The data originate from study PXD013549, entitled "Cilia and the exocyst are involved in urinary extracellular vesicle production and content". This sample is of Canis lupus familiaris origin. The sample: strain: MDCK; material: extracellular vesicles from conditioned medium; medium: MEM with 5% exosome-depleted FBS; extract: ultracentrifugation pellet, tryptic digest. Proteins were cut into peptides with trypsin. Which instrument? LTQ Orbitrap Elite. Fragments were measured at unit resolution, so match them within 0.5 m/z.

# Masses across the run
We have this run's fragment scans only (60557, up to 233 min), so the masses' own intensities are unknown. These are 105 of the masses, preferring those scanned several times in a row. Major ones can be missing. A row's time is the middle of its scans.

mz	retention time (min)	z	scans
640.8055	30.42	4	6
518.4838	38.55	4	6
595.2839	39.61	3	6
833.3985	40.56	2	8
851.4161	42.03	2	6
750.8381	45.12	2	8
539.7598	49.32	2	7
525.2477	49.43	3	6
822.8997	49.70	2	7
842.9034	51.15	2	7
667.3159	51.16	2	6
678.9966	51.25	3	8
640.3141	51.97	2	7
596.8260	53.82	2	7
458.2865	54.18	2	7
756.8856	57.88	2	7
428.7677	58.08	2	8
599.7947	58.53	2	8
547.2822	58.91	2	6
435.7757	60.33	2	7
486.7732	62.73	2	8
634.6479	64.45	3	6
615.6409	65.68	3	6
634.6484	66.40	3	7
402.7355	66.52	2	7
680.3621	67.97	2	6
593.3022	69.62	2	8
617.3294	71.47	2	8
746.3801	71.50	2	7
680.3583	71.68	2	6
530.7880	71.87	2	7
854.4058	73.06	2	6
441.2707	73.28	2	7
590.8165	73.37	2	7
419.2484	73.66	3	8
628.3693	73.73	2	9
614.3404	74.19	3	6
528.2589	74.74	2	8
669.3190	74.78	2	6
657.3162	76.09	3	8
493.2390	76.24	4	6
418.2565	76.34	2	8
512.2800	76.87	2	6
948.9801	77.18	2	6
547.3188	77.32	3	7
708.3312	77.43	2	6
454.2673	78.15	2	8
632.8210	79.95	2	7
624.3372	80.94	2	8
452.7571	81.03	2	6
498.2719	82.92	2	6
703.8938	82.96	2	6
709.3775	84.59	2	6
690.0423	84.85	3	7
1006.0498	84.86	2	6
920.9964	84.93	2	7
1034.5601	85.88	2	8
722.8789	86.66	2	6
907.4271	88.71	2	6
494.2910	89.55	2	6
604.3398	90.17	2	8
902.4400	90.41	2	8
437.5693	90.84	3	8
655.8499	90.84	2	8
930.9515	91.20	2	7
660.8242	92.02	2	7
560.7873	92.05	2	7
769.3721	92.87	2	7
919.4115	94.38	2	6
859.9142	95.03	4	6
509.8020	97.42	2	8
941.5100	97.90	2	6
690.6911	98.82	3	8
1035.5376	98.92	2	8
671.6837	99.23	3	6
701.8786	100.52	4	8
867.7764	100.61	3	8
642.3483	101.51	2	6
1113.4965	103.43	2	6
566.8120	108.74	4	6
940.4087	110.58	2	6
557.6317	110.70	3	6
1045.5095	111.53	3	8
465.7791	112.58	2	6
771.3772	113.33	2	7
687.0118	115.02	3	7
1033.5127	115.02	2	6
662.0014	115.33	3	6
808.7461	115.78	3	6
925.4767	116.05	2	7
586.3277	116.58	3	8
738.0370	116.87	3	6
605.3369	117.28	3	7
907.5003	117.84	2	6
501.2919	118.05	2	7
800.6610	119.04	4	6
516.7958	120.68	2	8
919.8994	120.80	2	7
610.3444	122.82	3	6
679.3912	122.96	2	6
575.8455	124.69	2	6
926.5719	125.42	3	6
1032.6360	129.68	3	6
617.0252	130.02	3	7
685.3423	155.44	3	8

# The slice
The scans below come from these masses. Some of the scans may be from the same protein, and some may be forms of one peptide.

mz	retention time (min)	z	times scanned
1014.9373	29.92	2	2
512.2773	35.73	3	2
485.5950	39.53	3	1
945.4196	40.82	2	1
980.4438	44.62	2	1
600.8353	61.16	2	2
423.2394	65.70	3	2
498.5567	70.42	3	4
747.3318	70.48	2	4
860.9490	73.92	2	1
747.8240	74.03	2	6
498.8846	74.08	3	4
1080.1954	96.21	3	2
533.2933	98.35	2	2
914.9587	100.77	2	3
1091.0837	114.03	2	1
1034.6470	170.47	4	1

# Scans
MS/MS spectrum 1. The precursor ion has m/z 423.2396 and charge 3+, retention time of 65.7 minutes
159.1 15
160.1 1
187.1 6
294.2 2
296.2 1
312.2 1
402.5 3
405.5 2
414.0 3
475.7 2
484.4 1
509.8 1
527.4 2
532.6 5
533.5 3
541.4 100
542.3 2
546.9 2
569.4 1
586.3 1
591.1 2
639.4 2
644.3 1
Sequence: no peptide assigned

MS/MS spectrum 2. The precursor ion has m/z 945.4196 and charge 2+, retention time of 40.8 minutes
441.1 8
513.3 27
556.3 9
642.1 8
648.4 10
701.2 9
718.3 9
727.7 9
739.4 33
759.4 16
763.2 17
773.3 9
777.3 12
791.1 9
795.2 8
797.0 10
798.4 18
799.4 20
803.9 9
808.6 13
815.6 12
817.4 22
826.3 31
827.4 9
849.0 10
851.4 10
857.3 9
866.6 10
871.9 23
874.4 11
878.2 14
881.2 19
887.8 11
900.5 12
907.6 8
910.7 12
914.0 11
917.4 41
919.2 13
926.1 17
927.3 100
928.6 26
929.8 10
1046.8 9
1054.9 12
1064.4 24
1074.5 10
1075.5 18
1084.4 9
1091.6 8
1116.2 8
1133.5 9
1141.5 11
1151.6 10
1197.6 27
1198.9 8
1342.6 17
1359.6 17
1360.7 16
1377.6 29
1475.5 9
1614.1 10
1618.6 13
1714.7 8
Sequence: AASDGQYENQSPEPGSPR
Certainty: 99%
Other possibilities: none
Source protein: Tensin 1 (TNS1, A0A8P0P322)
Peak labels:
441.1 8 ?
513.3 27 y5
556.3 9 ?
642.1 8 ?
648.4 10 ?
701.2 9 ?
718.3 9 ?
727.7 9 ?
739.4 33 y7
759.4 16 ?
763.2 17 ?
773.3 9 y14++
777.3 12 ?
791.1 9 ?
795.2 8 ?
797.0 10 ?
798.4 18 ?
799.4 20 ?
803.9 9 ?
808.6 13 ?
815.6 12 ?
817.4 22 ?
826.3 31 y8
827.4 9 y8 isotope
849.0 10 ?
851.4 10 ?
857.3 9 ?
866.6 10 ?
871.9 23 ?
874.4 11 y16++
878.2 14 ?
881.2 19 ?
887.8 11 ?
900.5 12 ?
907.6 8 ?
910.7 12 ?
914.0 11 ?
917.4 41 ?
919.2 13 ?
926.1 17 ?
927.3 100 ?
928.6 26 ?
929.8 10 ?
1046.8 9 ?
1054.9 12 ?
1064.4 24 b10
1074.5 10 ?
1075.5 18 ?
1084.4 9 ?
1091.6 8 ?
1116.2 8 ?
1133.5 9 b11-H2O
1141.5 11 ?
1151.6 10 ?
1197.6 27 y11
1198.9 8 ?
1342.6 17 y12-H2O
1359.6 17 b13-H2O
1360.7 16 y12
1377.6 29 b13
1475.5 9 ?
1614.1 10 ?
1618.6 13 b16
1714.7 8 ?

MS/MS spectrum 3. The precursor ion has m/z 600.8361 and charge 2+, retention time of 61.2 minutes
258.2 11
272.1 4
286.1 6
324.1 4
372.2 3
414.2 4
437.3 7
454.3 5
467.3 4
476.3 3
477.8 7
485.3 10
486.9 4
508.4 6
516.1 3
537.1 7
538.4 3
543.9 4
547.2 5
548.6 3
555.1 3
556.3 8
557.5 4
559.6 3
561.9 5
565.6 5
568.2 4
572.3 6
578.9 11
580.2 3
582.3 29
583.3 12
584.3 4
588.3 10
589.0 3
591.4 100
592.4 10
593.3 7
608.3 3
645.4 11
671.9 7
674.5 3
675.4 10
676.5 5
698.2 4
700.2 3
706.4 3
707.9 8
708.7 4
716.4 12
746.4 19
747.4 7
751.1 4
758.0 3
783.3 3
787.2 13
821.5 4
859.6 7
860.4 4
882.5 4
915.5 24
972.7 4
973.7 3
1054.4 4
Sequence: [Carbamidomethyl]-DIQAAGGIVTAK
Certainty: 60%
Other possibilities: D[Carbamidomethyl]IQAAGGIVTAK 10%; other 30%
Source protein: Glutathione hydrolase (GGT1, A0A8P0P4U8), if the peptide is right
Peak labels for the leading candidate:
258.2 11 a2
272.1 4 ?
286.1 6 b2
324.1 4 ?
372.2 3 ?
414.2 4 b3
437.3 7 ?
454.3 5 ?
467.3 4 b4-H2O
476.3 3 ?
477.8 7 ?
485.3 10 b4
486.9 4 ?
508.4 6 ?
516.1 3 ?
537.1 7 ?
538.4 3 ?
543.9 4 ?
547.2 5 ?
548.6 3 ?
555.1 3 ?
556.3 8 b5
557.5 4 b5 isotope
559.6 3 ?
561.9 5 ?
565.6 5 ?
568.2 4 ?
572.3 6 ?
578.9 11 ?
580.2 3 ?
582.3 29 ?
583.3 12 ?
584.3 4 ?
588.3 10 y6
589.0 3 ?
591.4 100 p-H2O++
592.4 10 ?
593.3 7 ?
608.3 3 ?
645.4 11 y7
671.9 7 ?
674.5 3 ?
675.4 10 ?
676.5 5 ?
698.2 4 ?
700.2 3 ?
706.4 3 ?
707.9 8 ?
708.7 4 ?
716.4 12 y8
746.4 19 ?
747.4 7 ?
751.1 4 ?
758.0 3 ?
783.3 3 b8
787.2 13 y9
821.5 4 ?
859.6 7 ?
860.4 4 ?
882.5 4 b9
915.5 24 y10
972.7 4 ?
973.7 3 ?
1054.4 4 ?

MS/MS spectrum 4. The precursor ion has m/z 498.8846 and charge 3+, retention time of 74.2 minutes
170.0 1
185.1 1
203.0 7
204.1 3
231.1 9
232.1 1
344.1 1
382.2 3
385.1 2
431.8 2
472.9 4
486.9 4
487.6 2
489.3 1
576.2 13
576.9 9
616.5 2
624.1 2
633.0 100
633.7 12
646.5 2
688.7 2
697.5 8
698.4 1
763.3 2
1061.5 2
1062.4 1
Sequence: TELC[Carbamidomethyl]EVFC[Carbamidomethyl]HN[Deamidated]GK
Certainty: 95%
Other possibilities: none
Source protein: Glutathione hydrolase (GGT1, A0A8P0P4U8)
Peak labels:
170.0 1 ?
185.1 1 ?
203.0 7 a2
204.1 3 ?
231.1 9 b2
232.1 1 ?
344.1 1 ?
382.2 3 y6++
385.1 2 ?
431.8 2 ?
472.9 4 ?
486.9 4 ?
487.6 2 ?
489.3 1 ?
576.2 13 y9++
576.9 9 ?
616.5 2 y5
624.1 2 ?
633.0 100 y10++
633.7 12 ?
646.5 2 b10++
688.7 2 ?
697.5 8 y11++
698.4 1 ?
763.3 2 y6
1061.5 2 ?
1062.4 1 ?

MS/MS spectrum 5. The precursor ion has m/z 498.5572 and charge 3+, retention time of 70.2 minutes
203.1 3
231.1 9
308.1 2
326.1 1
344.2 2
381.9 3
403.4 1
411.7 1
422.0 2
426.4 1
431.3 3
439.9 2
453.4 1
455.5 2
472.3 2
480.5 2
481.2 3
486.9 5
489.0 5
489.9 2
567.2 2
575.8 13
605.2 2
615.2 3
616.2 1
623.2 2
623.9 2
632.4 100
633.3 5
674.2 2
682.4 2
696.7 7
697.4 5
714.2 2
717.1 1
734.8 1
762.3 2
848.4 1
Against scan 4, the neutral mass is about 0.98 Da lighter. The peaks in common include scan 4's b2, y6++ and y9++.
Sequence: TELC[Carbamidomethyl]EVFC[Carbamidomethyl]HNGK
Certainty: 99%
Other possibilities: none
Source protein: Glutathione hydrolase (GGT1, A0A8P0P4U8)
Peak labels:
203.1 3 a2
231.1 9 b2
308.1 2 ?
326.1 1 ?
344.2 2 b3
381.9 3 y6++
403.4 1 ?
411.7 1 ?
422.0 2 ?
426.4 1 ?
431.3 3 ?
439.9 2 ?
453.4 1 ?
455.5 2 ?
472.3 2 ?
480.5 2 ?
481.2 3 ?
486.9 5 y8-H2O++
489.0 5 ?
489.9 2 ?
567.2 2 ?
575.8 13 y9++
605.2 2 ?
615.2 3 ?
616.2 1 ?
623.2 2 ?
623.9 2 ?
632.4 100 y10++
633.3 5 ?
674.2 2 ?
682.4 2 ?
696.7 7 y11++
697.4 5 ?
714.2 2 ?
717.1 1 ?
734.8 1 ?
762.3 2 y6
848.4 1 ?

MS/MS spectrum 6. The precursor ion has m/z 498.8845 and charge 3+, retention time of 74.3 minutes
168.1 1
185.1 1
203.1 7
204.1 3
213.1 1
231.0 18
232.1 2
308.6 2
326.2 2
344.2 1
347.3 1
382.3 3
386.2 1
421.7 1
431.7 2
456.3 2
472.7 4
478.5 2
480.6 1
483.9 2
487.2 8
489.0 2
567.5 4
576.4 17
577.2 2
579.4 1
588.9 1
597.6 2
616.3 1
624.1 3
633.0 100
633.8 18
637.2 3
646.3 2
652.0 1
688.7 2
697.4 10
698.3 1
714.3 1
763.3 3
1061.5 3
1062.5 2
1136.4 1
The same precursor as scan 4 and at about the same time. Shared peaks include that scan's b2, b10++, y6, y6++, y9++, y10++ and y11++.
Sequence: TELC[Carbamidomethyl]EVFC[Carbamidomethyl]HN[Deamidated]GK
Certainty: 98%
Other possibilities: none
Source protein: Glutathione hydrolase (GGT1, A0A8P0P4U8)
Peak labels:
168.1 1 ?
185.1 1 ?
203.1 7 a2
204.1 3 ?
213.1 1 ?
231.0 18 b2
232.1 2 ?
308.6 2 y5++
326.2 2 b3-H2O
344.2 1 ?
347.3 1 ?
382.3 3 y6++
386.2 1 ?
421.7 1 ?
431.7 2 ?
456.3 2 ?
472.7 4 ?
478.5 2 ?
480.6 1 ?
483.9 2 ?
487.2 8 ?
489.0 2 ?
567.5 4 ?
576.4 17 y9++
577.2 2 ?
579.4 1 ?
588.9 1 ?
597.6 2 ?
616.3 1 ?
624.1 3 ?
633.0 100 y10++
633.8 18 ?
637.2 3 b10-H2O++
646.3 2 b10++
652.0 1 ?
688.7 2 ?
697.4 10 y11++
698.3 1 ?
714.3 1 ?
763.3 3 y6
1061.5 3 ?
1062.5 2 ?
1136.4 1 ?

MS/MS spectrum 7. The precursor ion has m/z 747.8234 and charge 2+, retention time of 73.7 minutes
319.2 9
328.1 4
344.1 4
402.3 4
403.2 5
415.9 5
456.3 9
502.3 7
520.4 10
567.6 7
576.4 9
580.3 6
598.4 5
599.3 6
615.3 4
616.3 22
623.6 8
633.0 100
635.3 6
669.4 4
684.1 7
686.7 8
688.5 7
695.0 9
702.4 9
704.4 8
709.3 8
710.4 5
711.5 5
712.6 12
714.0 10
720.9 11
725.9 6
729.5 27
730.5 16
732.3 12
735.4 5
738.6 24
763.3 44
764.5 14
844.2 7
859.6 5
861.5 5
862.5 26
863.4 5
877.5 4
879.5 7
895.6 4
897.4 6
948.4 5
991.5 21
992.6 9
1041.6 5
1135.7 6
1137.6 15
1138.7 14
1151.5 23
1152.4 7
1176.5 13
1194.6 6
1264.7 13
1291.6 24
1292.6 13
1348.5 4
The same neutral mass as scan 4, in a different charge state. Recurring here: scan 4's y5, y6, y9++ and y10++.
Sequence: TELC[Carbamidomethyl]EVFC[Carbamidomethyl]HN[Deamidated]GK
Certainty: 98%
Other possibilities: none
Source protein: Glutathione hydrolase (GGT1, A0A8P0P4U8)
Peak labels:
319.2 9 y3
328.1 4 ?
344.1 4 b3
402.3 4 ?
403.2 5 ?
415.9 5 ?
456.3 9 y4
502.3 7 ?
520.4 10 ?
567.6 7 ?
576.4 9 y9++
580.3 6 ?
598.4 5 ?
599.3 6 y5-NH3
615.3 4 b5-H2O
616.3 22 y5
623.6 8 ?
633.0 100 y10++
635.3 6 ?
669.4 4 ?
684.1 7 ?
686.7 8 ?
688.5 7 ?
695.0 9 ?
702.4 9 ?
704.4 8 a6
709.3 8 ?
710.4 5 ?
711.5 5 ?
712.6 12 ?
714.0 10 ?
720.9 11 ?
725.9 6 ?
729.5 27 ?
730.5 16 ?
732.3 12 b6
735.4 5 ?
738.6 24 p-H2O++
763.3 44 y6
764.5 14 y6 isotope
844.2 7 ?
859.6 5 ?
861.5 5 b7-H2O
862.5 26 y7
863.4 5 y7 isotope
877.5 4 ?
879.5 7 b7
895.6 4 ?
897.4 6 ?
948.4 5 ?
991.5 21 y8
992.6 9 y8 isotope
1041.6 5 ?
1135.7 6 ?
1137.6 15 ?
1138.7 14 ?
1151.5 23 y9
1152.4 7 y9 isotope
1176.5 13 b9
1194.6 6 ?
1264.7 13 y10
1291.6 24 b10
1292.6 13 b10 isotope
1348.5 4 b11

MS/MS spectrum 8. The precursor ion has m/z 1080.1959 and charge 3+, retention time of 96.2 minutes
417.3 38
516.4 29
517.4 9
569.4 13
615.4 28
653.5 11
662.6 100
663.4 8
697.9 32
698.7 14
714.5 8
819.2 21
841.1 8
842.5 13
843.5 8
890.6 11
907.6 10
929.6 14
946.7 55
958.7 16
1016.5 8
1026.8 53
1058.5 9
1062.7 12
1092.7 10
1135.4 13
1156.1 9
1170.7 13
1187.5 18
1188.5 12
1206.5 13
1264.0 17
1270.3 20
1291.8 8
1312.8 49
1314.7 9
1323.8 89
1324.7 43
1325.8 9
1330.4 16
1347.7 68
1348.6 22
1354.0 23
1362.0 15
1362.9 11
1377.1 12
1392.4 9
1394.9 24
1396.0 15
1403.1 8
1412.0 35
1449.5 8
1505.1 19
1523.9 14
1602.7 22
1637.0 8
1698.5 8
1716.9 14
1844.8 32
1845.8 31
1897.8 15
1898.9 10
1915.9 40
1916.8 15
Sequence: QVNNLMQTEEC[Carbamidomethyl]PSALEAPQQQQVVVGQGR
Certainty: 99%
Other possibilities: none
Source protein: Serine incorporator 2 (SERINC2, A0A8C0PH72)
Peak labels:
417.3 38 y4
516.4 29 y5
517.4 9 y5 isotope
569.4 13 b5
615.4 28 y6
653.5 11 ?
662.6 100 y12++
663.4 8 ?
697.9 32 y13++
698.7 14 ?
714.5 8 y7
819.2 21 y15++
841.1 8 ?
842.5 13 y8
843.5 8 y8 isotope
890.6 11 ?
907.6 10 ?
929.6 14 b8
946.7 55 y18++
958.7 16 b17++
1016.5 8 ?
1026.8 53 y19++
1058.5 9 b9
1062.7 12 ?
1092.7 10 ?
1135.4 13 b20++
1156.1 9 ?
1170.7 13 ?
1187.5 18 b10
1188.5 12 b10 isotope
1206.5 13 y22++
1264.0 17 ?
1270.3 20 y23++
1291.8 8 ?
1312.8 49 b23++
1314.7 9 ?
1323.8 89 y12
1324.7 43 y12 isotope
1325.8 9 ?
1330.4 16 ?
1347.7 68 b11
1348.6 22 b11 isotope
1354.0 23 ?
1362.0 15 b24++
1362.9 11 ?
1377.1 12 ?
1392.4 9 y25++
1394.9 24 y13
1396.0 15 y13 isotope
1403.1 8 ?
1412.0 35 b25++
1449.5 8 y26++
1505.1 19 ?
1523.9 14 y14 or b28-H2O++
1602.7 22 b14
1637.0 8 y15
1698.5 8 ?
1716.9 14 ?
1844.8 32 b16
1845.8 31 b16 isotope
1897.8 15 ?
1898.9 10 ?
1915.9 40 b17
1916.8 15 b17 isotope

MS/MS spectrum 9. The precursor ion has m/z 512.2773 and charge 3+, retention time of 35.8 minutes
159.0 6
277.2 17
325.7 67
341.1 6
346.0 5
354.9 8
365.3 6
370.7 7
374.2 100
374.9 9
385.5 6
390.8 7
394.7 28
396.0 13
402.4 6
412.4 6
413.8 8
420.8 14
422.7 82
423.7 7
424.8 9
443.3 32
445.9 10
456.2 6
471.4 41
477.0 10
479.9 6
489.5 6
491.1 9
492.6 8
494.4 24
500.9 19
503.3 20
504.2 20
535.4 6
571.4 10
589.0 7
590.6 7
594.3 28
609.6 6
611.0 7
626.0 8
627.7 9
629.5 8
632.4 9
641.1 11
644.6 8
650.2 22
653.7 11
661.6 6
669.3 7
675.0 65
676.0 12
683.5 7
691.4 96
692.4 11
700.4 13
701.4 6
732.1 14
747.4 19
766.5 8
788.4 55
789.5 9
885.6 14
Sequence: SRDPPPPPPPPPQR
Certainty: 99%
Other possibilities: none
Source protein: Multivesicular body subunit 12B (MVB12B, A0A8C0T642)
Peak labels:
159.0 6 ?
277.2 17 b5++
325.7 67 b6++
341.1 6 b3-H2O
346.0 5 ?
354.9 8 ?
365.3 6 ?
370.7 7 ?
374.2 100 b7++
374.9 9 ?
385.5 6 ?
390.8 7 ?
394.7 28 y7++
396.0 13 ?
402.4 6 ?
412.4 6 ?
413.8 8 b8-H2O++
420.8 14 ?
422.7 82 b8++
423.7 7 ?
424.8 9 ?
443.3 32 y8++
445.9 10 ?
456.2 6 b4
471.4 41 b9++
477.0 10 ?
479.9 6 ?
489.5 6 ?
491.1 9 ?
492.6 8 ?
494.4 24 ?
500.9 19 ?
503.3 20 ?
504.2 20 ?
535.4 6 ?
571.4 10 ?
589.0 7 y11++
590.6 7 ?
594.3 28 y5
609.6 6 ?
611.0 7 ?
626.0 8 ?
627.7 9 ?
629.5 8 ?
632.4 9 b6-H2O
641.1 11 ?
644.6 8 ?
650.2 22 b6
653.7 11 ?
661.6 6 ?
669.3 7 ?
675.0 65 ?
676.0 12 ?
683.5 7 ?
691.4 96 y6
692.4 11 y6 isotope
700.4 13 ?
701.4 6 ?
732.1 14 ?
747.4 19 b7
766.5 8 ?
788.4 55 y7
789.5 9 y7 isotope
885.6 14 y8

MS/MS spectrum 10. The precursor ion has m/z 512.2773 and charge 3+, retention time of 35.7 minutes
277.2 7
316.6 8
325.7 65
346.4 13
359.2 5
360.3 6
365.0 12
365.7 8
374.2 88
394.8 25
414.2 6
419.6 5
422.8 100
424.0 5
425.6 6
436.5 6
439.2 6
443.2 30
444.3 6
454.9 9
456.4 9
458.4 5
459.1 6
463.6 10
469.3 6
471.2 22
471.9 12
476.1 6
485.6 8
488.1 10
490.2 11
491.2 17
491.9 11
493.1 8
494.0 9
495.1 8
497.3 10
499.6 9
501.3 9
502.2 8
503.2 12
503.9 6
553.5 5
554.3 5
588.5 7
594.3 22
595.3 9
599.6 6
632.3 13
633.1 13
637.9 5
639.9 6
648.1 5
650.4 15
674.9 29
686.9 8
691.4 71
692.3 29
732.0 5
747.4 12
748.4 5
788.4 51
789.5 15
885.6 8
Same precursor as scan 9 and at about the same time. Shared peaks include that scan's b8++, b9++, y5, y6, y7, y7++, y8 and y8++.
Sequence: SRDPPPPPPPPPQR
Certainty: 99%
Other possibilities: none
Source protein: Multivesicular body subunit 12B (MVB12B, A0A8C0T642)
Peak labels:
277.2 7 b5++
316.6 8 ?
325.7 65 b6++
346.4 13 y6++
359.2 5 b3
360.3 6 ?
365.0 12 ?
365.7 8 ?
374.2 88 b7++
394.8 25 y7++
414.2 6 ?
419.6 5 ?
422.8 100 b8++
424.0 5 ?
425.6 6 ?
436.5 6 ?
439.2 6 b4-NH3
443.2 30 y8++
444.3 6 ?
454.9 9 ?
456.4 9 b4
458.4 5 ?
459.1 6 ?
463.6 10 ?
469.3 6 ?
471.2 22 b9++
471.9 12 ?
476.1 6 ?
485.6 8 ?
488.1 10 ?
490.2 11 ?
491.2 17 ?
491.9 11 y9++
493.1 8 ?
494.0 9 ?
495.1 8 ?
497.3 10 y4
499.6 9 ?
501.3 9 ?
502.2 8 ?
503.2 12 ?
503.9 6 ?
553.5 5 ?
554.3 5 ?
588.5 7 ?
594.3 22 y5
595.3 9 y5 isotope
599.6 6 ?
632.3 13 b6-H2O
633.1 13 ?
637.9 5 ?
639.9 6 ?
648.1 5 ?
650.4 15 b6
674.9 29 ?
686.9 8 ?
691.4 71 y6
692.3 29 y6 isotope
732.0 5 ?
747.4 12 b7
748.4 5 b7 isotope
788.4 51 y7
789.5 15 y7 isotope
885.6 8 y8

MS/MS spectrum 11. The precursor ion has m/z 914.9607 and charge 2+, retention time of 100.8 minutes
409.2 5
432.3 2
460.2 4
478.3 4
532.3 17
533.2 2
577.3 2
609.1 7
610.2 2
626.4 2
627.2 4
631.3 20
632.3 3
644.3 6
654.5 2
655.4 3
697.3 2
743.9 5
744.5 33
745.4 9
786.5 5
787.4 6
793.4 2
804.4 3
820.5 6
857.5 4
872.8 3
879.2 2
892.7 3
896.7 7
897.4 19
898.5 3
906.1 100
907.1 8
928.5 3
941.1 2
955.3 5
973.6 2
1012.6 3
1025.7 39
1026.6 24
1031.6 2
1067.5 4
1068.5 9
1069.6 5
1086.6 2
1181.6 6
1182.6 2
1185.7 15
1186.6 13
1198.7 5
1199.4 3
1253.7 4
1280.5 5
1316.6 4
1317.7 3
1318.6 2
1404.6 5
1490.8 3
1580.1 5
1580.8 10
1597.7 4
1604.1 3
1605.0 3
Sequence: QPLSSMC[Carbamidomethyl]PAIIVGQDGR
Certainty: 99%
Other possibilities: none
Source protein: Glutathione hydrolase (GGT1, A0A8P0P4U8)
Peak labels:
409.2 5 ?
432.3 2 ?
460.2 4 ?
478.3 4 ?
532.3 17 y5
533.2 2 y5 isotope
577.3 2 ?
609.1 7 ?
610.2 2 ?
626.4 2 b6-H2O
627.2 4 ?
631.3 20 y6
632.3 3 y6 isotope
644.3 6 b6
654.5 2 ?
655.4 3 ?
697.3 2 ?
743.9 5 ?
744.5 33 y7
745.4 9 y7 isotope
786.5 5 b7-H2O
787.4 6 b7-NH3
793.4 2 ?
804.4 3 b7
820.5 6 ?
857.5 4 y8
872.8 3 ?
879.2 2 ?
892.7 3 ?
896.7 7 ?
897.4 19 ?
898.5 3 ?
906.1 100 p-H2O++
907.1 8 ?
928.5 3 y9
941.1 2 ?
955.3 5 ?
973.6 2 ?
1012.6 3 ?
1025.7 39 y10
1026.6 24 y10 isotope
1031.6 2 ?
1067.5 4 b10-H2O
1068.5 9 b10-NH3
1069.6 5 b10-NH3 isotope
1086.6 2 ?
1181.6 6 b11-NH3
1182.6 2 b11-NH3 isotope
1185.7 15 y11
1186.6 13 y11 isotope
1198.7 5 b11
1199.4 3 ?
1253.7 4 ?
1280.5 5 ?
1316.6 4 y12
1317.7 3 y12 isotope
1318.6 2 ?
1404.6 5 ?
1490.8 3 y14
1580.1 5 ?
1580.8 10 b15-NH3
1597.7 4 ?
1604.1 3 ?
1605.0 3 ?

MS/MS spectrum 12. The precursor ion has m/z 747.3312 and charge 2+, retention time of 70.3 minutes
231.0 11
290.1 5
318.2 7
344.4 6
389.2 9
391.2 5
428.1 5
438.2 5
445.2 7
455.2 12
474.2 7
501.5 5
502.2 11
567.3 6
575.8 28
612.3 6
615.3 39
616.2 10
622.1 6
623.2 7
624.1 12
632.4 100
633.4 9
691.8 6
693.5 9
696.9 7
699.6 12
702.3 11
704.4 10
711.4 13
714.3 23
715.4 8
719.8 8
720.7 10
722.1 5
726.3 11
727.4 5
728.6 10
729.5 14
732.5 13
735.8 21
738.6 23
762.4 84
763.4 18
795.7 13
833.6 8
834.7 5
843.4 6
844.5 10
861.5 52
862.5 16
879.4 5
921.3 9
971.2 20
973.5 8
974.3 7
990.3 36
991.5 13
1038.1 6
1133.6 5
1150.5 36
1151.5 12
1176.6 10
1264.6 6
Same neutral mass as scan 5, in a different charge state and at about the same time. Recurring here: that scan's b2, y6, y9++, y10++ and y11++.
Sequence: TELC[Carbamidomethyl]EVFC[Carbamidomethyl]HNGK
Certainty: 99%
Other possibilities: none
Source protein: Glutathione hydrolase (GGT1, A0A8P0P4U8)
Peak labels:
231.0 11 b2
290.1 5 ?
318.2 7 y3
344.4 6 ?
389.2 9 ?
391.2 5 ?
428.1 5 ?
438.2 5 y4-NH3
445.2 7 ?
455.2 12 y4
474.2 7 ?
501.5 5 ?
502.2 11 ?
567.3 6 ?
575.8 28 y9++
612.3 6 ?
615.3 39 y5
616.2 10 y5 isotope
622.1 6 ?
623.2 7 ?
624.1 12 ?
632.4 100 y10++
633.4 9 ?
691.8 6 ?
693.5 9 ?
696.9 7 y11++
699.6 12 ?
702.3 11 ?
704.4 10 ?
711.4 13 ?
714.3 23 b6-H2O
715.4 8 b6-H2O isotope
719.8 8 ?
720.7 10 ?
722.1 5 ?
726.3 11 ?
727.4 5 ?
728.6 10 ?
729.5 14 ?
732.5 13 ?
735.8 21 ?
738.6 23 p-H2O++
762.4 84 y6
763.4 18 y6 isotope
795.7 13 ?
833.6 8 ?
834.7 5 ?
843.4 6 y7-H2O
844.5 10 y7-NH3
861.5 52 y7
862.5 16 y7 isotope
879.4 5 b7
921.3 9 ?
971.2 20 ?
973.5 8 y8-NH3
974.3 7 ?
990.3 36 y8
991.5 13 y8 isotope
1038.1 6 ?
1133.6 5 y9-NH3
1150.5 36 y9
1151.5 12 y9 isotope
1176.6 10 b9
1264.6 6 ?

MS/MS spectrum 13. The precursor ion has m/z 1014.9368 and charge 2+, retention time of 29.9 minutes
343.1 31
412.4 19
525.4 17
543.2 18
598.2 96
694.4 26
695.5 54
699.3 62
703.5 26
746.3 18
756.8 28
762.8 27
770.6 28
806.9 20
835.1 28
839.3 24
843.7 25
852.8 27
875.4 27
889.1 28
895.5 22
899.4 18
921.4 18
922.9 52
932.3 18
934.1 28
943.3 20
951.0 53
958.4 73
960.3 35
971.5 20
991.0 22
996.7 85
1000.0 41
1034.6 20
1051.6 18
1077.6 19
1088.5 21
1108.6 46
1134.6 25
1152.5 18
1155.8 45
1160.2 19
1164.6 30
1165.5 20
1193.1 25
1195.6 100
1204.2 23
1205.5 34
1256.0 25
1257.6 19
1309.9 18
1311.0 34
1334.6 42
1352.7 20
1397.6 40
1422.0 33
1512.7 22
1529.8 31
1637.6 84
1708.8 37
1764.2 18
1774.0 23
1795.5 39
Sequence: [Acetyl]-AAASSSDSDSGRAESSEASSK
Certainty: 99%
Other possibilities: none
Source protein: BBSome complex member BBS1 (BBS1, A0A8C0NPG1)
Peak labels:
343.1 31 b4
412.4 19 b5-H2O
525.4 17 ?
543.2 18 ?
598.2 96 y12++
694.4 26 ?
695.5 54 y7
699.3 62 y14++
703.5 26 ?
746.3 18 ?
756.8 28 y15++
762.8 27 ?
770.6 28 ?
806.9 20 ?
835.1 28 ?
839.3 24 ?
843.7 25 ?
852.8 27 ?
875.4 27 ?
889.1 28 ?
895.5 22 y9
899.4 18 ?
921.4 18 b10
922.9 52 y19++
932.3 18 ?
934.1 28 ?
943.3 20 ?
951.0 53 ?
958.4 73 y20++
960.3 35 b11-H2O
971.5 20 ?
991.0 22 ?
996.7 85 ?
1000.0 41 ?
1034.6 20 y10-NH3
1051.6 18 y10
1077.6 19 ?
1088.5 21 ?
1108.6 46 y11
1134.6 25 b12
1152.5 18 ?
1155.8 45 ?
1160.2 19 ?
1164.6 30 ?
1165.5 20 ?
1193.1 25 ?
1195.6 100 y12
1204.2 23 ?
1205.5 34 b13
1256.0 25 ?
1257.6 19 ?
1309.9 18 ?
1311.0 34 y13
1334.6 42 b14
1352.7 20 ?
1397.6 40 y14
1422.0 33 ?
1512.7 22 y15
1529.8 31 ?
1637.6 84 b17
1708.8 37 b18
1764.2 18 ?
1774.0 23 y18
1795.5 39 ?

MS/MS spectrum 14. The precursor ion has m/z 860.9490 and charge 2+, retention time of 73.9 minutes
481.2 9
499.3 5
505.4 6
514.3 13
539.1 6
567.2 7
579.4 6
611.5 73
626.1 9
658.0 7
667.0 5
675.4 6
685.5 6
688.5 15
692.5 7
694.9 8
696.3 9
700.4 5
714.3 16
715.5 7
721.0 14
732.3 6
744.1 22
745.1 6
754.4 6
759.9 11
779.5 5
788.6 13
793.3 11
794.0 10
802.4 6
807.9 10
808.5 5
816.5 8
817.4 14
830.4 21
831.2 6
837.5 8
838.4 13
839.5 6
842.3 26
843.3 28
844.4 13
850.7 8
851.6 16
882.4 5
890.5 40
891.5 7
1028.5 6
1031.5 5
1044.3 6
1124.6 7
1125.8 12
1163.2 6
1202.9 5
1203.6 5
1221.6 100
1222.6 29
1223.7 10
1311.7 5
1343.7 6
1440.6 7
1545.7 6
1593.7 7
Sequence: SGGPAEPPHPTLGIYAR at M+1
Certainty: 99%
Other possibilities: none
Source protein: LHFPL tetraspan subfamily member 2 protein (LHFPL2, A0A8I3N2E8)
Peak labels:
481.2 9 b6-H2O
499.3 5 b6
505.4 6 ?
514.3 13 y9++
539.1 6 ?
567.2 7 ?
579.4 6 y5
611.5 73 y11++
626.1 9 ?
658.0 7 ?
667.0 5 ?
675.4 6 ?
685.5 6 ?
688.5 15 ?
692.5 7 y6
694.9 8 ?
696.3 9 ?
700.4 5 ?
714.3 16 ?
715.5 7 ?
721.0 14 ?
732.3 6 ?
744.1 22 ?
745.1 6 ?
754.4 6 ?
759.9 11 y14++
779.5 5 ?
788.6 13 y15++
793.3 11 y7
794.0 10 ?
802.4 6 a9
807.9 10 y16-H2O++
808.5 5 ?
816.5 8 ?
817.4 14 y16++
830.4 21 b9
831.2 6 b9 isotope
837.5 8 ?
838.4 13 ?
839.5 6 ?
842.3 26 ?
843.3 28 ?
844.4 13 ?
850.7 8 ?
851.6 16 p-H2O++
882.4 5 ?
890.5 40 y8
891.5 7 y8 isotope
1028.5 6 b11
1031.5 5 ?
1044.3 6 ?
1124.6 7 y10
1125.8 12 ?
1163.2 6 ?
1202.9 5 ?
1203.6 5 y11-H2O
1221.6 100 y11
1222.6 29 y11 isotope
1223.7 10 ?
1311.7 5 b14
1343.7 6 ?
1440.6 7 ?
1545.7 6 b16
1593.7 7 ?

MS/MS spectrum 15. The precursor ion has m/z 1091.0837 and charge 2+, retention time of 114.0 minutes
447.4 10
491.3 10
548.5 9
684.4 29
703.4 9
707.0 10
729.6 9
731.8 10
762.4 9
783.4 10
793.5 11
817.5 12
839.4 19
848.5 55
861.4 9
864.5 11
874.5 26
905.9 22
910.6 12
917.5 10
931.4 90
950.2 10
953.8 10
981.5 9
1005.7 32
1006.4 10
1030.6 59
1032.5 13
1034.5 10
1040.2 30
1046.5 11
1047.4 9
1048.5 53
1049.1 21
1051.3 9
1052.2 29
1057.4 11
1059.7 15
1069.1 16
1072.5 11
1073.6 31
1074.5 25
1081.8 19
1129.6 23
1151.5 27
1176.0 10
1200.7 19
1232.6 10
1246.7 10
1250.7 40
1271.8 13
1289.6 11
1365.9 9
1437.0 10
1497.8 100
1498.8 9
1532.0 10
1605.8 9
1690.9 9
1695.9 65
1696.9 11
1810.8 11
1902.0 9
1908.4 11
Sequence: GSILDPTPEAAVVGGNVLTSQR
Certainty: 99%
Other possibilities: none
Source protein: 5-oxoprolinase, ATP-hydrolysing (OPLAH, A0A8P0TL74)
Peak labels:
447.4 10 ?
491.3 10 y4
548.5 9 ?
684.4 29 b7
703.4 9 y6
707.0 10 ?
729.6 9 ?
731.8 10 ?
762.4 9 ?
783.4 10 ?
793.5 11 ?
817.5 12 y7
839.4 19 ?
848.5 55 y17++
861.4 9 ?
864.5 11 ?
874.5 26 y8
905.9 22 y18++
910.6 12 ?
917.5 10 ?
931.4 90 y9
950.2 10 ?
953.8 10 ?
981.5 9 b10
1005.7 32 ?
1006.4 10 ?
1030.6 59 y10
1032.5 13 ?
1034.5 10 b11-H2O
1040.2 30 ?
1046.5 11 ?
1047.4 9 ?
1048.5 53 ?
1049.1 21 ?
1051.3 9 ?
1052.2 29 ?
1057.4 11 ?
1059.7 15 ?
1069.1 16 ?
1072.5 11 ?
1073.6 31 ?
1074.5 25 ?
1081.8 19 ?
1129.6 23 y11
1151.5 27 b12
1176.0 10 ?
1200.7 19 y12
1232.6 10 b13-H2O
1246.7 10 ?
1250.7 40 b13
1271.8 13 y13
1289.6 11 b14-H2O
1365.9 9 ?
1437.0 10 ?
1497.8 100 y15
1498.8 9 y15 isotope
1532.0 10 ?
1605.8 9 ?
1690.9 9 b18
1695.9 65 y17
1696.9 11 y17 isotope
1810.8 11 y18
1902.0 9 ?
1908.4 11 ?

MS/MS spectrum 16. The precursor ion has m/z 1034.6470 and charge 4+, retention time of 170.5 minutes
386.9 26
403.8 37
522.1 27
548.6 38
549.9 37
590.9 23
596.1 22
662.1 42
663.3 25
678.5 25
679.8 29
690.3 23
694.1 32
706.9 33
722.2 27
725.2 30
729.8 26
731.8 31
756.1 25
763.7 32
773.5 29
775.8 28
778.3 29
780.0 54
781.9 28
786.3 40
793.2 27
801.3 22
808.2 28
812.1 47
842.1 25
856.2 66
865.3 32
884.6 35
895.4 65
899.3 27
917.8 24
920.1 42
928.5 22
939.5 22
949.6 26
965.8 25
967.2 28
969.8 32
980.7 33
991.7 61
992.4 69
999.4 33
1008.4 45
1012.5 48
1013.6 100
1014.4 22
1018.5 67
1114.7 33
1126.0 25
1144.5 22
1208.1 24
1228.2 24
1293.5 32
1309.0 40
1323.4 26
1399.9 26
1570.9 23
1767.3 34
Sequence: not identified

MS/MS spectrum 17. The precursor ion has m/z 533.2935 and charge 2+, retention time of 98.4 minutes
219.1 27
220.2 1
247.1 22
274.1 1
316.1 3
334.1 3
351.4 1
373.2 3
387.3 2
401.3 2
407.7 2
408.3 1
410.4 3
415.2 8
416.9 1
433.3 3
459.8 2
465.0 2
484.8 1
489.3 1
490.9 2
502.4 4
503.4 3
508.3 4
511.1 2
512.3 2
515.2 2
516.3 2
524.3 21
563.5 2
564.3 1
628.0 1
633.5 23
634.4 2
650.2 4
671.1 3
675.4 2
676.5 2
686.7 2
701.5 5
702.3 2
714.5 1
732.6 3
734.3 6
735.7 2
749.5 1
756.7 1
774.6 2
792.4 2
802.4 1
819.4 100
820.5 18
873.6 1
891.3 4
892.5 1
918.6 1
Sequence: FVSVMEVVR
Certainty: 99%
Other possibilities: none
Source protein: Glutathione hydrolase (GGT1, A0A8P0P4U8)
Peak labels:
219.1 27 a2
220.2 1 ?
247.1 22 b2
274.1 1 ?
316.1 3 b3-H2O
334.1 3 b3
351.4 1 ?
373.2 3 y3
387.3 2 ?
401.3 2 ?
407.7 2 ?
408.3 1 ?
410.4 3 y7++
415.2 8 b4-H2O
416.9 1 ?
433.3 3 b4
459.8 2 ?
465.0 2 ?
484.8 1 ?
489.3 1 ?
490.9 2 ?
502.4 4 y4
503.4 3 ?
508.3 4 ?
511.1 2 ?
512.3 2 ?
515.2 2 ?
516.3 2 ?
524.3 21 p-H2O++
563.5 2 ?
564.3 1 ?
628.0 1 ?
633.5 23 y5
634.4 2 y5 isotope
650.2 4 ?
671.1 3 ?
675.4 2 ?
676.5 2 ?
686.7 2 ?
701.5 5 ?
702.3 2 ?
714.5 1 ?
732.6 3 y6
734.3 6 ?
735.7 2 ?
749.5 1 ?
756.7 1 ?
774.6 2 ?
792.4 2 b7
802.4 1 ?
819.4 100 y7
820.5 18 y7 isotope
873.6 1 ?
891.3 4 b8
892.5 1 ?
918.6 1 ?

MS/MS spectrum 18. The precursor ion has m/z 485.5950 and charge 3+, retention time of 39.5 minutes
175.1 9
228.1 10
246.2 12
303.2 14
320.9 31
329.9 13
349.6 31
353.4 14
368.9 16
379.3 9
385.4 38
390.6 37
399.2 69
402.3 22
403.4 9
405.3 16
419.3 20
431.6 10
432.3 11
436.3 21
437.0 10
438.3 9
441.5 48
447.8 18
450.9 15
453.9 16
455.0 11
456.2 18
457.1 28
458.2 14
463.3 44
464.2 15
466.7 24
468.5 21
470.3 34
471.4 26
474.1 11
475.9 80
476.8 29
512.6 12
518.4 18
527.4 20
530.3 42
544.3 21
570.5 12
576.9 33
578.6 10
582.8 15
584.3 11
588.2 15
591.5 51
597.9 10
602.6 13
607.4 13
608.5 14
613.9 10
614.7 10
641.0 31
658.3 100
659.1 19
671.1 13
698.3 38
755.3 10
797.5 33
Sequence: C[Carbamidomethyl]IRNPGVQQVQR
Certainty: 99%
Other possibilities: none
Source protein: LHFPL tetraspan subfamily member 2 protein (LHFPL2, A0A8I3N2E8)
Peak labels:
175.1 9 y1
228.1 10 ?
246.2 12 a2
303.2 14 y2
320.9 31 ?
329.9 13 ?
349.6 31 b6++
353.4 14 ?
368.9 16 ?
379.3 9 y6++
385.4 38 ?
390.6 37 ?
399.2 69 b7++
402.3 22 y3
403.4 9 ?
405.3 16 ?
419.3 20 ?
431.6 10 ?
432.3 11 ?
436.3 21 ?
437.0 10 ?
438.3 9 ?
441.5 48 ?
447.8 18 ?
450.9 15 ?
453.9 16 ?
455.0 11 ?
456.2 18 y8++
457.1 28 ?
458.2 14 ?
463.3 44 b8++
464.2 15 ?
466.7 24 ?
468.5 21 ?
470.3 34 ?
471.4 26 ?
474.1 11 ?
475.9 80 ?
476.8 29 ?
512.6 12 ?
518.4 18 ?
527.4 20 b9++
530.3 42 y4
544.3 21 b4
570.5 12 ?
576.9 33 b10++
578.6 10 ?
582.8 15 ?
584.3 11 ?
588.2 15 ?
591.5 51 y10++
597.9 10 ?
602.6 13 ?
607.4 13 ?
608.5 14 ?
613.9 10 ?
614.7 10 ?
641.0 31 b11++
658.3 100 y5
659.1 19 y5 isotope
671.1 13 ?
698.3 38 b6
755.3 10 ?
797.5 33 b7

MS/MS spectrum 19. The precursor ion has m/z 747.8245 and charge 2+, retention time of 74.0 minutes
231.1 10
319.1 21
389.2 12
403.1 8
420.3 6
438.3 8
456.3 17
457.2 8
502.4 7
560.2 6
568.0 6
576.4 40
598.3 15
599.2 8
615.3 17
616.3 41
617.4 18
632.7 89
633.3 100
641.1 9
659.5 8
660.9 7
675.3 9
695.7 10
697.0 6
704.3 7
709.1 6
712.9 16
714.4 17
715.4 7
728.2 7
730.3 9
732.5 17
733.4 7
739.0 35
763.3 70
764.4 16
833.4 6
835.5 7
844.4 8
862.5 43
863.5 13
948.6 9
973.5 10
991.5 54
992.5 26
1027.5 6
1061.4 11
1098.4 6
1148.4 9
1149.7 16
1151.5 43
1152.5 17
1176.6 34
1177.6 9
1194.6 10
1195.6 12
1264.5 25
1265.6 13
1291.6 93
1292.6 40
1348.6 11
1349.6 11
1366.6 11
The same precursor as scan 7 and at about the same time. Shared peaks include scan 7's y5, y6, y7, y8, y9, y9++, y10 and y10++.
Sequence: TELC[Carbamidomethyl]EVFC[Carbamidomethyl]HN[Deamidated]GK
Certainty: 99%
Other possibilities: none
Source protein: Glutathione hydrolase (GGT1, A0A8P0P4U8)
Peak labels:
231.1 10 b2
319.1 21 y3
389.2 12 ?
403.1 8 ?
420.3 6 ?
438.3 8 y4-H2O
456.3 17 y4
457.2 8 ?
502.4 7 ?
560.2 6 ?
568.0 6 ?
576.4 40 y9++
598.3 15 y5-H2O
599.2 8 ?
615.3 17 b5-H2O
616.3 41 y5
617.4 18 y5 isotope
632.7 89 y10++
633.3 100 b5
641.1 9 ?
659.5 8 ?
660.9 7 ?
675.3 9 ?
695.7 10 ?
697.0 6 ?
704.3 7 a6
709.1 6 ?
712.9 16 ?
714.4 17 b6-H2O
715.4 7 ?
728.2 7 ?
730.3 9 ?
732.5 17 b6
733.4 7 b6 isotope
739.0 35 p-H2O++
763.3 70 y6
764.4 16 y6 isotope
833.4 6 ?
835.5 7 ?
844.4 8 y7-H2O
862.5 43 y7
863.5 13 y7 isotope
948.6 9 ?
973.5 10 y8-H2O
991.5 54 y8
992.5 26 y8 isotope
1027.5 6 ?
1061.4 11 ?
1098.4 6 ?
1148.4 9 ?
1149.7 16 ?
1151.5 43 y9
1152.5 17 y9 isotope
1176.6 34 b9
1177.6 9 b9 isotope
1194.6 10 ?
1195.6 12 ?
1264.5 25 y10
1265.6 13 y10 isotope
1291.6 93 b10
1292.6 40 b10 isotope
1348.6 11 b11
1349.6 11 b11 isotope
1366.6 11 ?

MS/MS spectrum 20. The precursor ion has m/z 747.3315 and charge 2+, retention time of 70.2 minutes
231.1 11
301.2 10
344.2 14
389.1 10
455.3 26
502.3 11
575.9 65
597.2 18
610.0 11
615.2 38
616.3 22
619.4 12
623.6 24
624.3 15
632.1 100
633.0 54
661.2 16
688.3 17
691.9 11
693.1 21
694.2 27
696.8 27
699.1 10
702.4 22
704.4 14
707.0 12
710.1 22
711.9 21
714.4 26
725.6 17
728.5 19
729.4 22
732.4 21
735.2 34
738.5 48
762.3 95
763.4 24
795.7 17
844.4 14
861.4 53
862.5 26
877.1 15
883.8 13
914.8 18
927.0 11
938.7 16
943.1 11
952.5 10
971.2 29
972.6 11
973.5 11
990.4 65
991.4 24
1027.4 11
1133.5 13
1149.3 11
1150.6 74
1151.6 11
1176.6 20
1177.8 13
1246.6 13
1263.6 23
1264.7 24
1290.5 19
The same precursor as scan 12 and at about the same time. Recurring here: scan 12's y5, y6, y7, y8, y9, y9++, y10++ and y11++.
Sequence: TELC[Carbamidomethyl]EVFC[Carbamidomethyl]HNGK
Certainty: 99%
Other possibilities: none
Source protein: Glutathione hydrolase (GGT1, A0A8P0P4U8)
Peak labels:
231.1 11 b2
301.2 10 ?
344.2 14 b3
389.1 10 ?
455.3 26 y4
502.3 11 ?
575.9 65 y9++
597.2 18 y5-H2O
610.0 11 ?
615.2 38 y5
616.3 22 ?
619.4 12 ?
623.6 24 ?
624.3 15 ?
632.1 100 y10++
633.0 54 ?
661.2 16 ?
688.3 17 ?
691.9 11 ?
693.1 21 ?
694.2 27 ?
696.8 27 y11++
699.1 10 ?
702.4 22 ?
704.4 14 a6
707.0 12 ?
710.1 22 ?
711.9 21 ?
714.4 26 ?
725.6 17 ?
728.5 19 ?
729.4 22 ?
732.4 21 b6
735.2 34 ?
738.5 48 p-H2O++
762.3 95 y6
763.4 24 y6 isotope
795.7 17 ?
844.4 14 ?
861.4 53 y7
862.5 26 y7 isotope
877.1 15 ?
883.8 13 ?
914.8 18 ?
927.0 11 ?
938.7 16 ?
943.1 11 ?
952.5 10 ?
971.2 29 ?
972.6 11 ?
973.5 11 ?
990.4 65 y8
991.4 24 y8 isotope
1027.4 11 ?
1133.5 13 y9-NH3
1149.3 11 ?
1150.6 74 y9
1151.6 11 y9 isotope
1176.6 20 b9
1177.8 13 b9 isotope
1246.6 13 ?
1263.6 23 y10
1264.7 24 ?
1290.5 19 b10

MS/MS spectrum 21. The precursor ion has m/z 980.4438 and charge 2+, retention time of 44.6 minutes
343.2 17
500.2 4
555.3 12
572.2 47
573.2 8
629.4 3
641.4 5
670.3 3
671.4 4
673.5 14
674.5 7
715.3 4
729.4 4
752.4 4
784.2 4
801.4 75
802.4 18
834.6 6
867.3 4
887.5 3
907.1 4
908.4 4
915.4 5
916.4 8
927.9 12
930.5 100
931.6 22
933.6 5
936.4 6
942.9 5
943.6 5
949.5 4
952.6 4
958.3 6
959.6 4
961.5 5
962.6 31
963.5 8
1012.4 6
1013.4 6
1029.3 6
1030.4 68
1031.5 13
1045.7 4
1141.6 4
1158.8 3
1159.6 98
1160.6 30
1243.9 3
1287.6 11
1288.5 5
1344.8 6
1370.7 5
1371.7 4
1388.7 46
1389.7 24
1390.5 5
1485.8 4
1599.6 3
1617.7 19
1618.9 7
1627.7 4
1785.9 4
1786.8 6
Sequence: RADGGDGGDGGDGAEGVTLQR
Certainty: 99%
Other possibilities: none
Source protein: Solute carrier family 7 member 5 (A0A8C0SFR7)
Peak labels:
343.2 17 b3
500.2 4 ?
555.3 12 b6-NH3
572.2 47 b6
573.2 8 b6 isotope
629.4 3 b7
641.4 5 ?
670.3 3 ?
671.4 4 ?
673.5 14 y6
674.5 7 y6 isotope
715.3 4 ?
729.4 4 ?
752.4 4 y16++
784.2 4 b9-NH3
801.4 75 b9
802.4 18 y7
834.6 6 ?
867.3 4 ?
887.5 3 ?
907.1 4 ?
908.4 4 ?
915.4 5 b11
916.4 8 ?
927.9 12 ?
930.5 100 y9
931.6 22 y9 isotope
933.6 5 ?
936.4 6 ?
942.9 5 ?
943.6 5 ?
949.5 4 ?
952.6 4 ?
958.3 6 ?
959.6 4 ?
961.5 5 ?
962.6 31 ?
963.5 8 ?
1012.4 6 b12-H2O
1013.4 6 b12-NH3
1029.3 6 ?
1030.4 68 b12
1031.5 13 b12 isotope
1045.7 4 y10
1141.6 4 y12-H2O
1158.8 3 ?
1159.6 98 y12
1160.6 30 y12 isotope
1243.9 3 ?
1287.6 11 b15
1288.5 5 b15 isotope
1344.8 6 ?
1370.7 5 y15-H2O
1371.7 4 ?
1388.7 46 y15
1389.7 24 y15 isotope
1390.5 5 ?
1485.8 4 y16-H2O
1599.6 3 y18-H2O
1617.7 19 y18
1618.9 7 ?
1627.7 4 ?
1785.9 4 ?
1786.8 6 y20-NH3

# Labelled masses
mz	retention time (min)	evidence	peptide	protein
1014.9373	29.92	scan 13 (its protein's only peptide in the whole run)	[Acetyl]-AAASSSDSDSGRAESSEASSK	BBS1 (rests on one peptide)
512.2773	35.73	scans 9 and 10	SRDPPPPPPPPPQR	MVB12B
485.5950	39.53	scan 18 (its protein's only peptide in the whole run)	C[Carbamidomethyl]IRNPGVQQVQR	LHFPL2 (rests on one peptide)
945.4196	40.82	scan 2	AASDGQYENQSPEPGSPR	TNS1
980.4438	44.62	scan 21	RADGGDGGDGGDGAEGVTLQR	Solute carrier family 7 member 5 (A0A8C0SFR7)
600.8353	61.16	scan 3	[Carbamidomethyl]-DIQAAGGIVTAK (uncertain)	GGT1, if the peptide is right
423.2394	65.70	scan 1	no label	-
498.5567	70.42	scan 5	TELC[Carbamidomethyl]EVFC[Carbamidomethyl]HNGK	GGT1
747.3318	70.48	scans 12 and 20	TELC[Carbamidomethyl]EVFC[Carbamidomethyl]HNGK	GGT1
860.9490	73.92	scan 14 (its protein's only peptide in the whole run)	SGGPAEPPHPTLGIYAR at M+1	LHFPL2 (rests on one peptide)
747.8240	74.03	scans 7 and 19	TELC[Carbamidomethyl]EVFC[Carbamidomethyl]HN[Deamidated]GK	GGT1
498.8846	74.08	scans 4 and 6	TELC[Carbamidomethyl]EVFC[Carbamidomethyl]HN[Deamidated]GK	GGT1
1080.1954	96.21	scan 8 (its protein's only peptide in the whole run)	QVNNLMQTEEC[Carbamidomethyl]PSALEAPQQQQVVVGQGR	SERINC2 (rests on one peptide)
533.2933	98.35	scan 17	FVSVMEVVR	GGT1
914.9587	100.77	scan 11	QPLSSMC[Carbamidomethyl]PAIIVGQDGR	GGT1
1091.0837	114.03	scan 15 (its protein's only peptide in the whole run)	GSILDPTPEAAVVGGNVLTSQR	OPLAH (rests on one peptide)
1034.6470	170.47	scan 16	no label	-

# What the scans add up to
- Scans 4, 5, 6, 7, 11, 12, 17, 19 and 20: 3 peptides of Glutathione hydrolase (GGT1, A0A8P0P4U8). These scans cover residues 324-335, 470-478 and 583-599 of its 704 residues. Scan 3 may belong here too.
- Scans 14 and 18: 2 peptides of LHFPL tetraspan subfamily member 2 protein (LHFPL2, A0A8I3N2E8). These scans cover residues 62-90 of its 240 residues.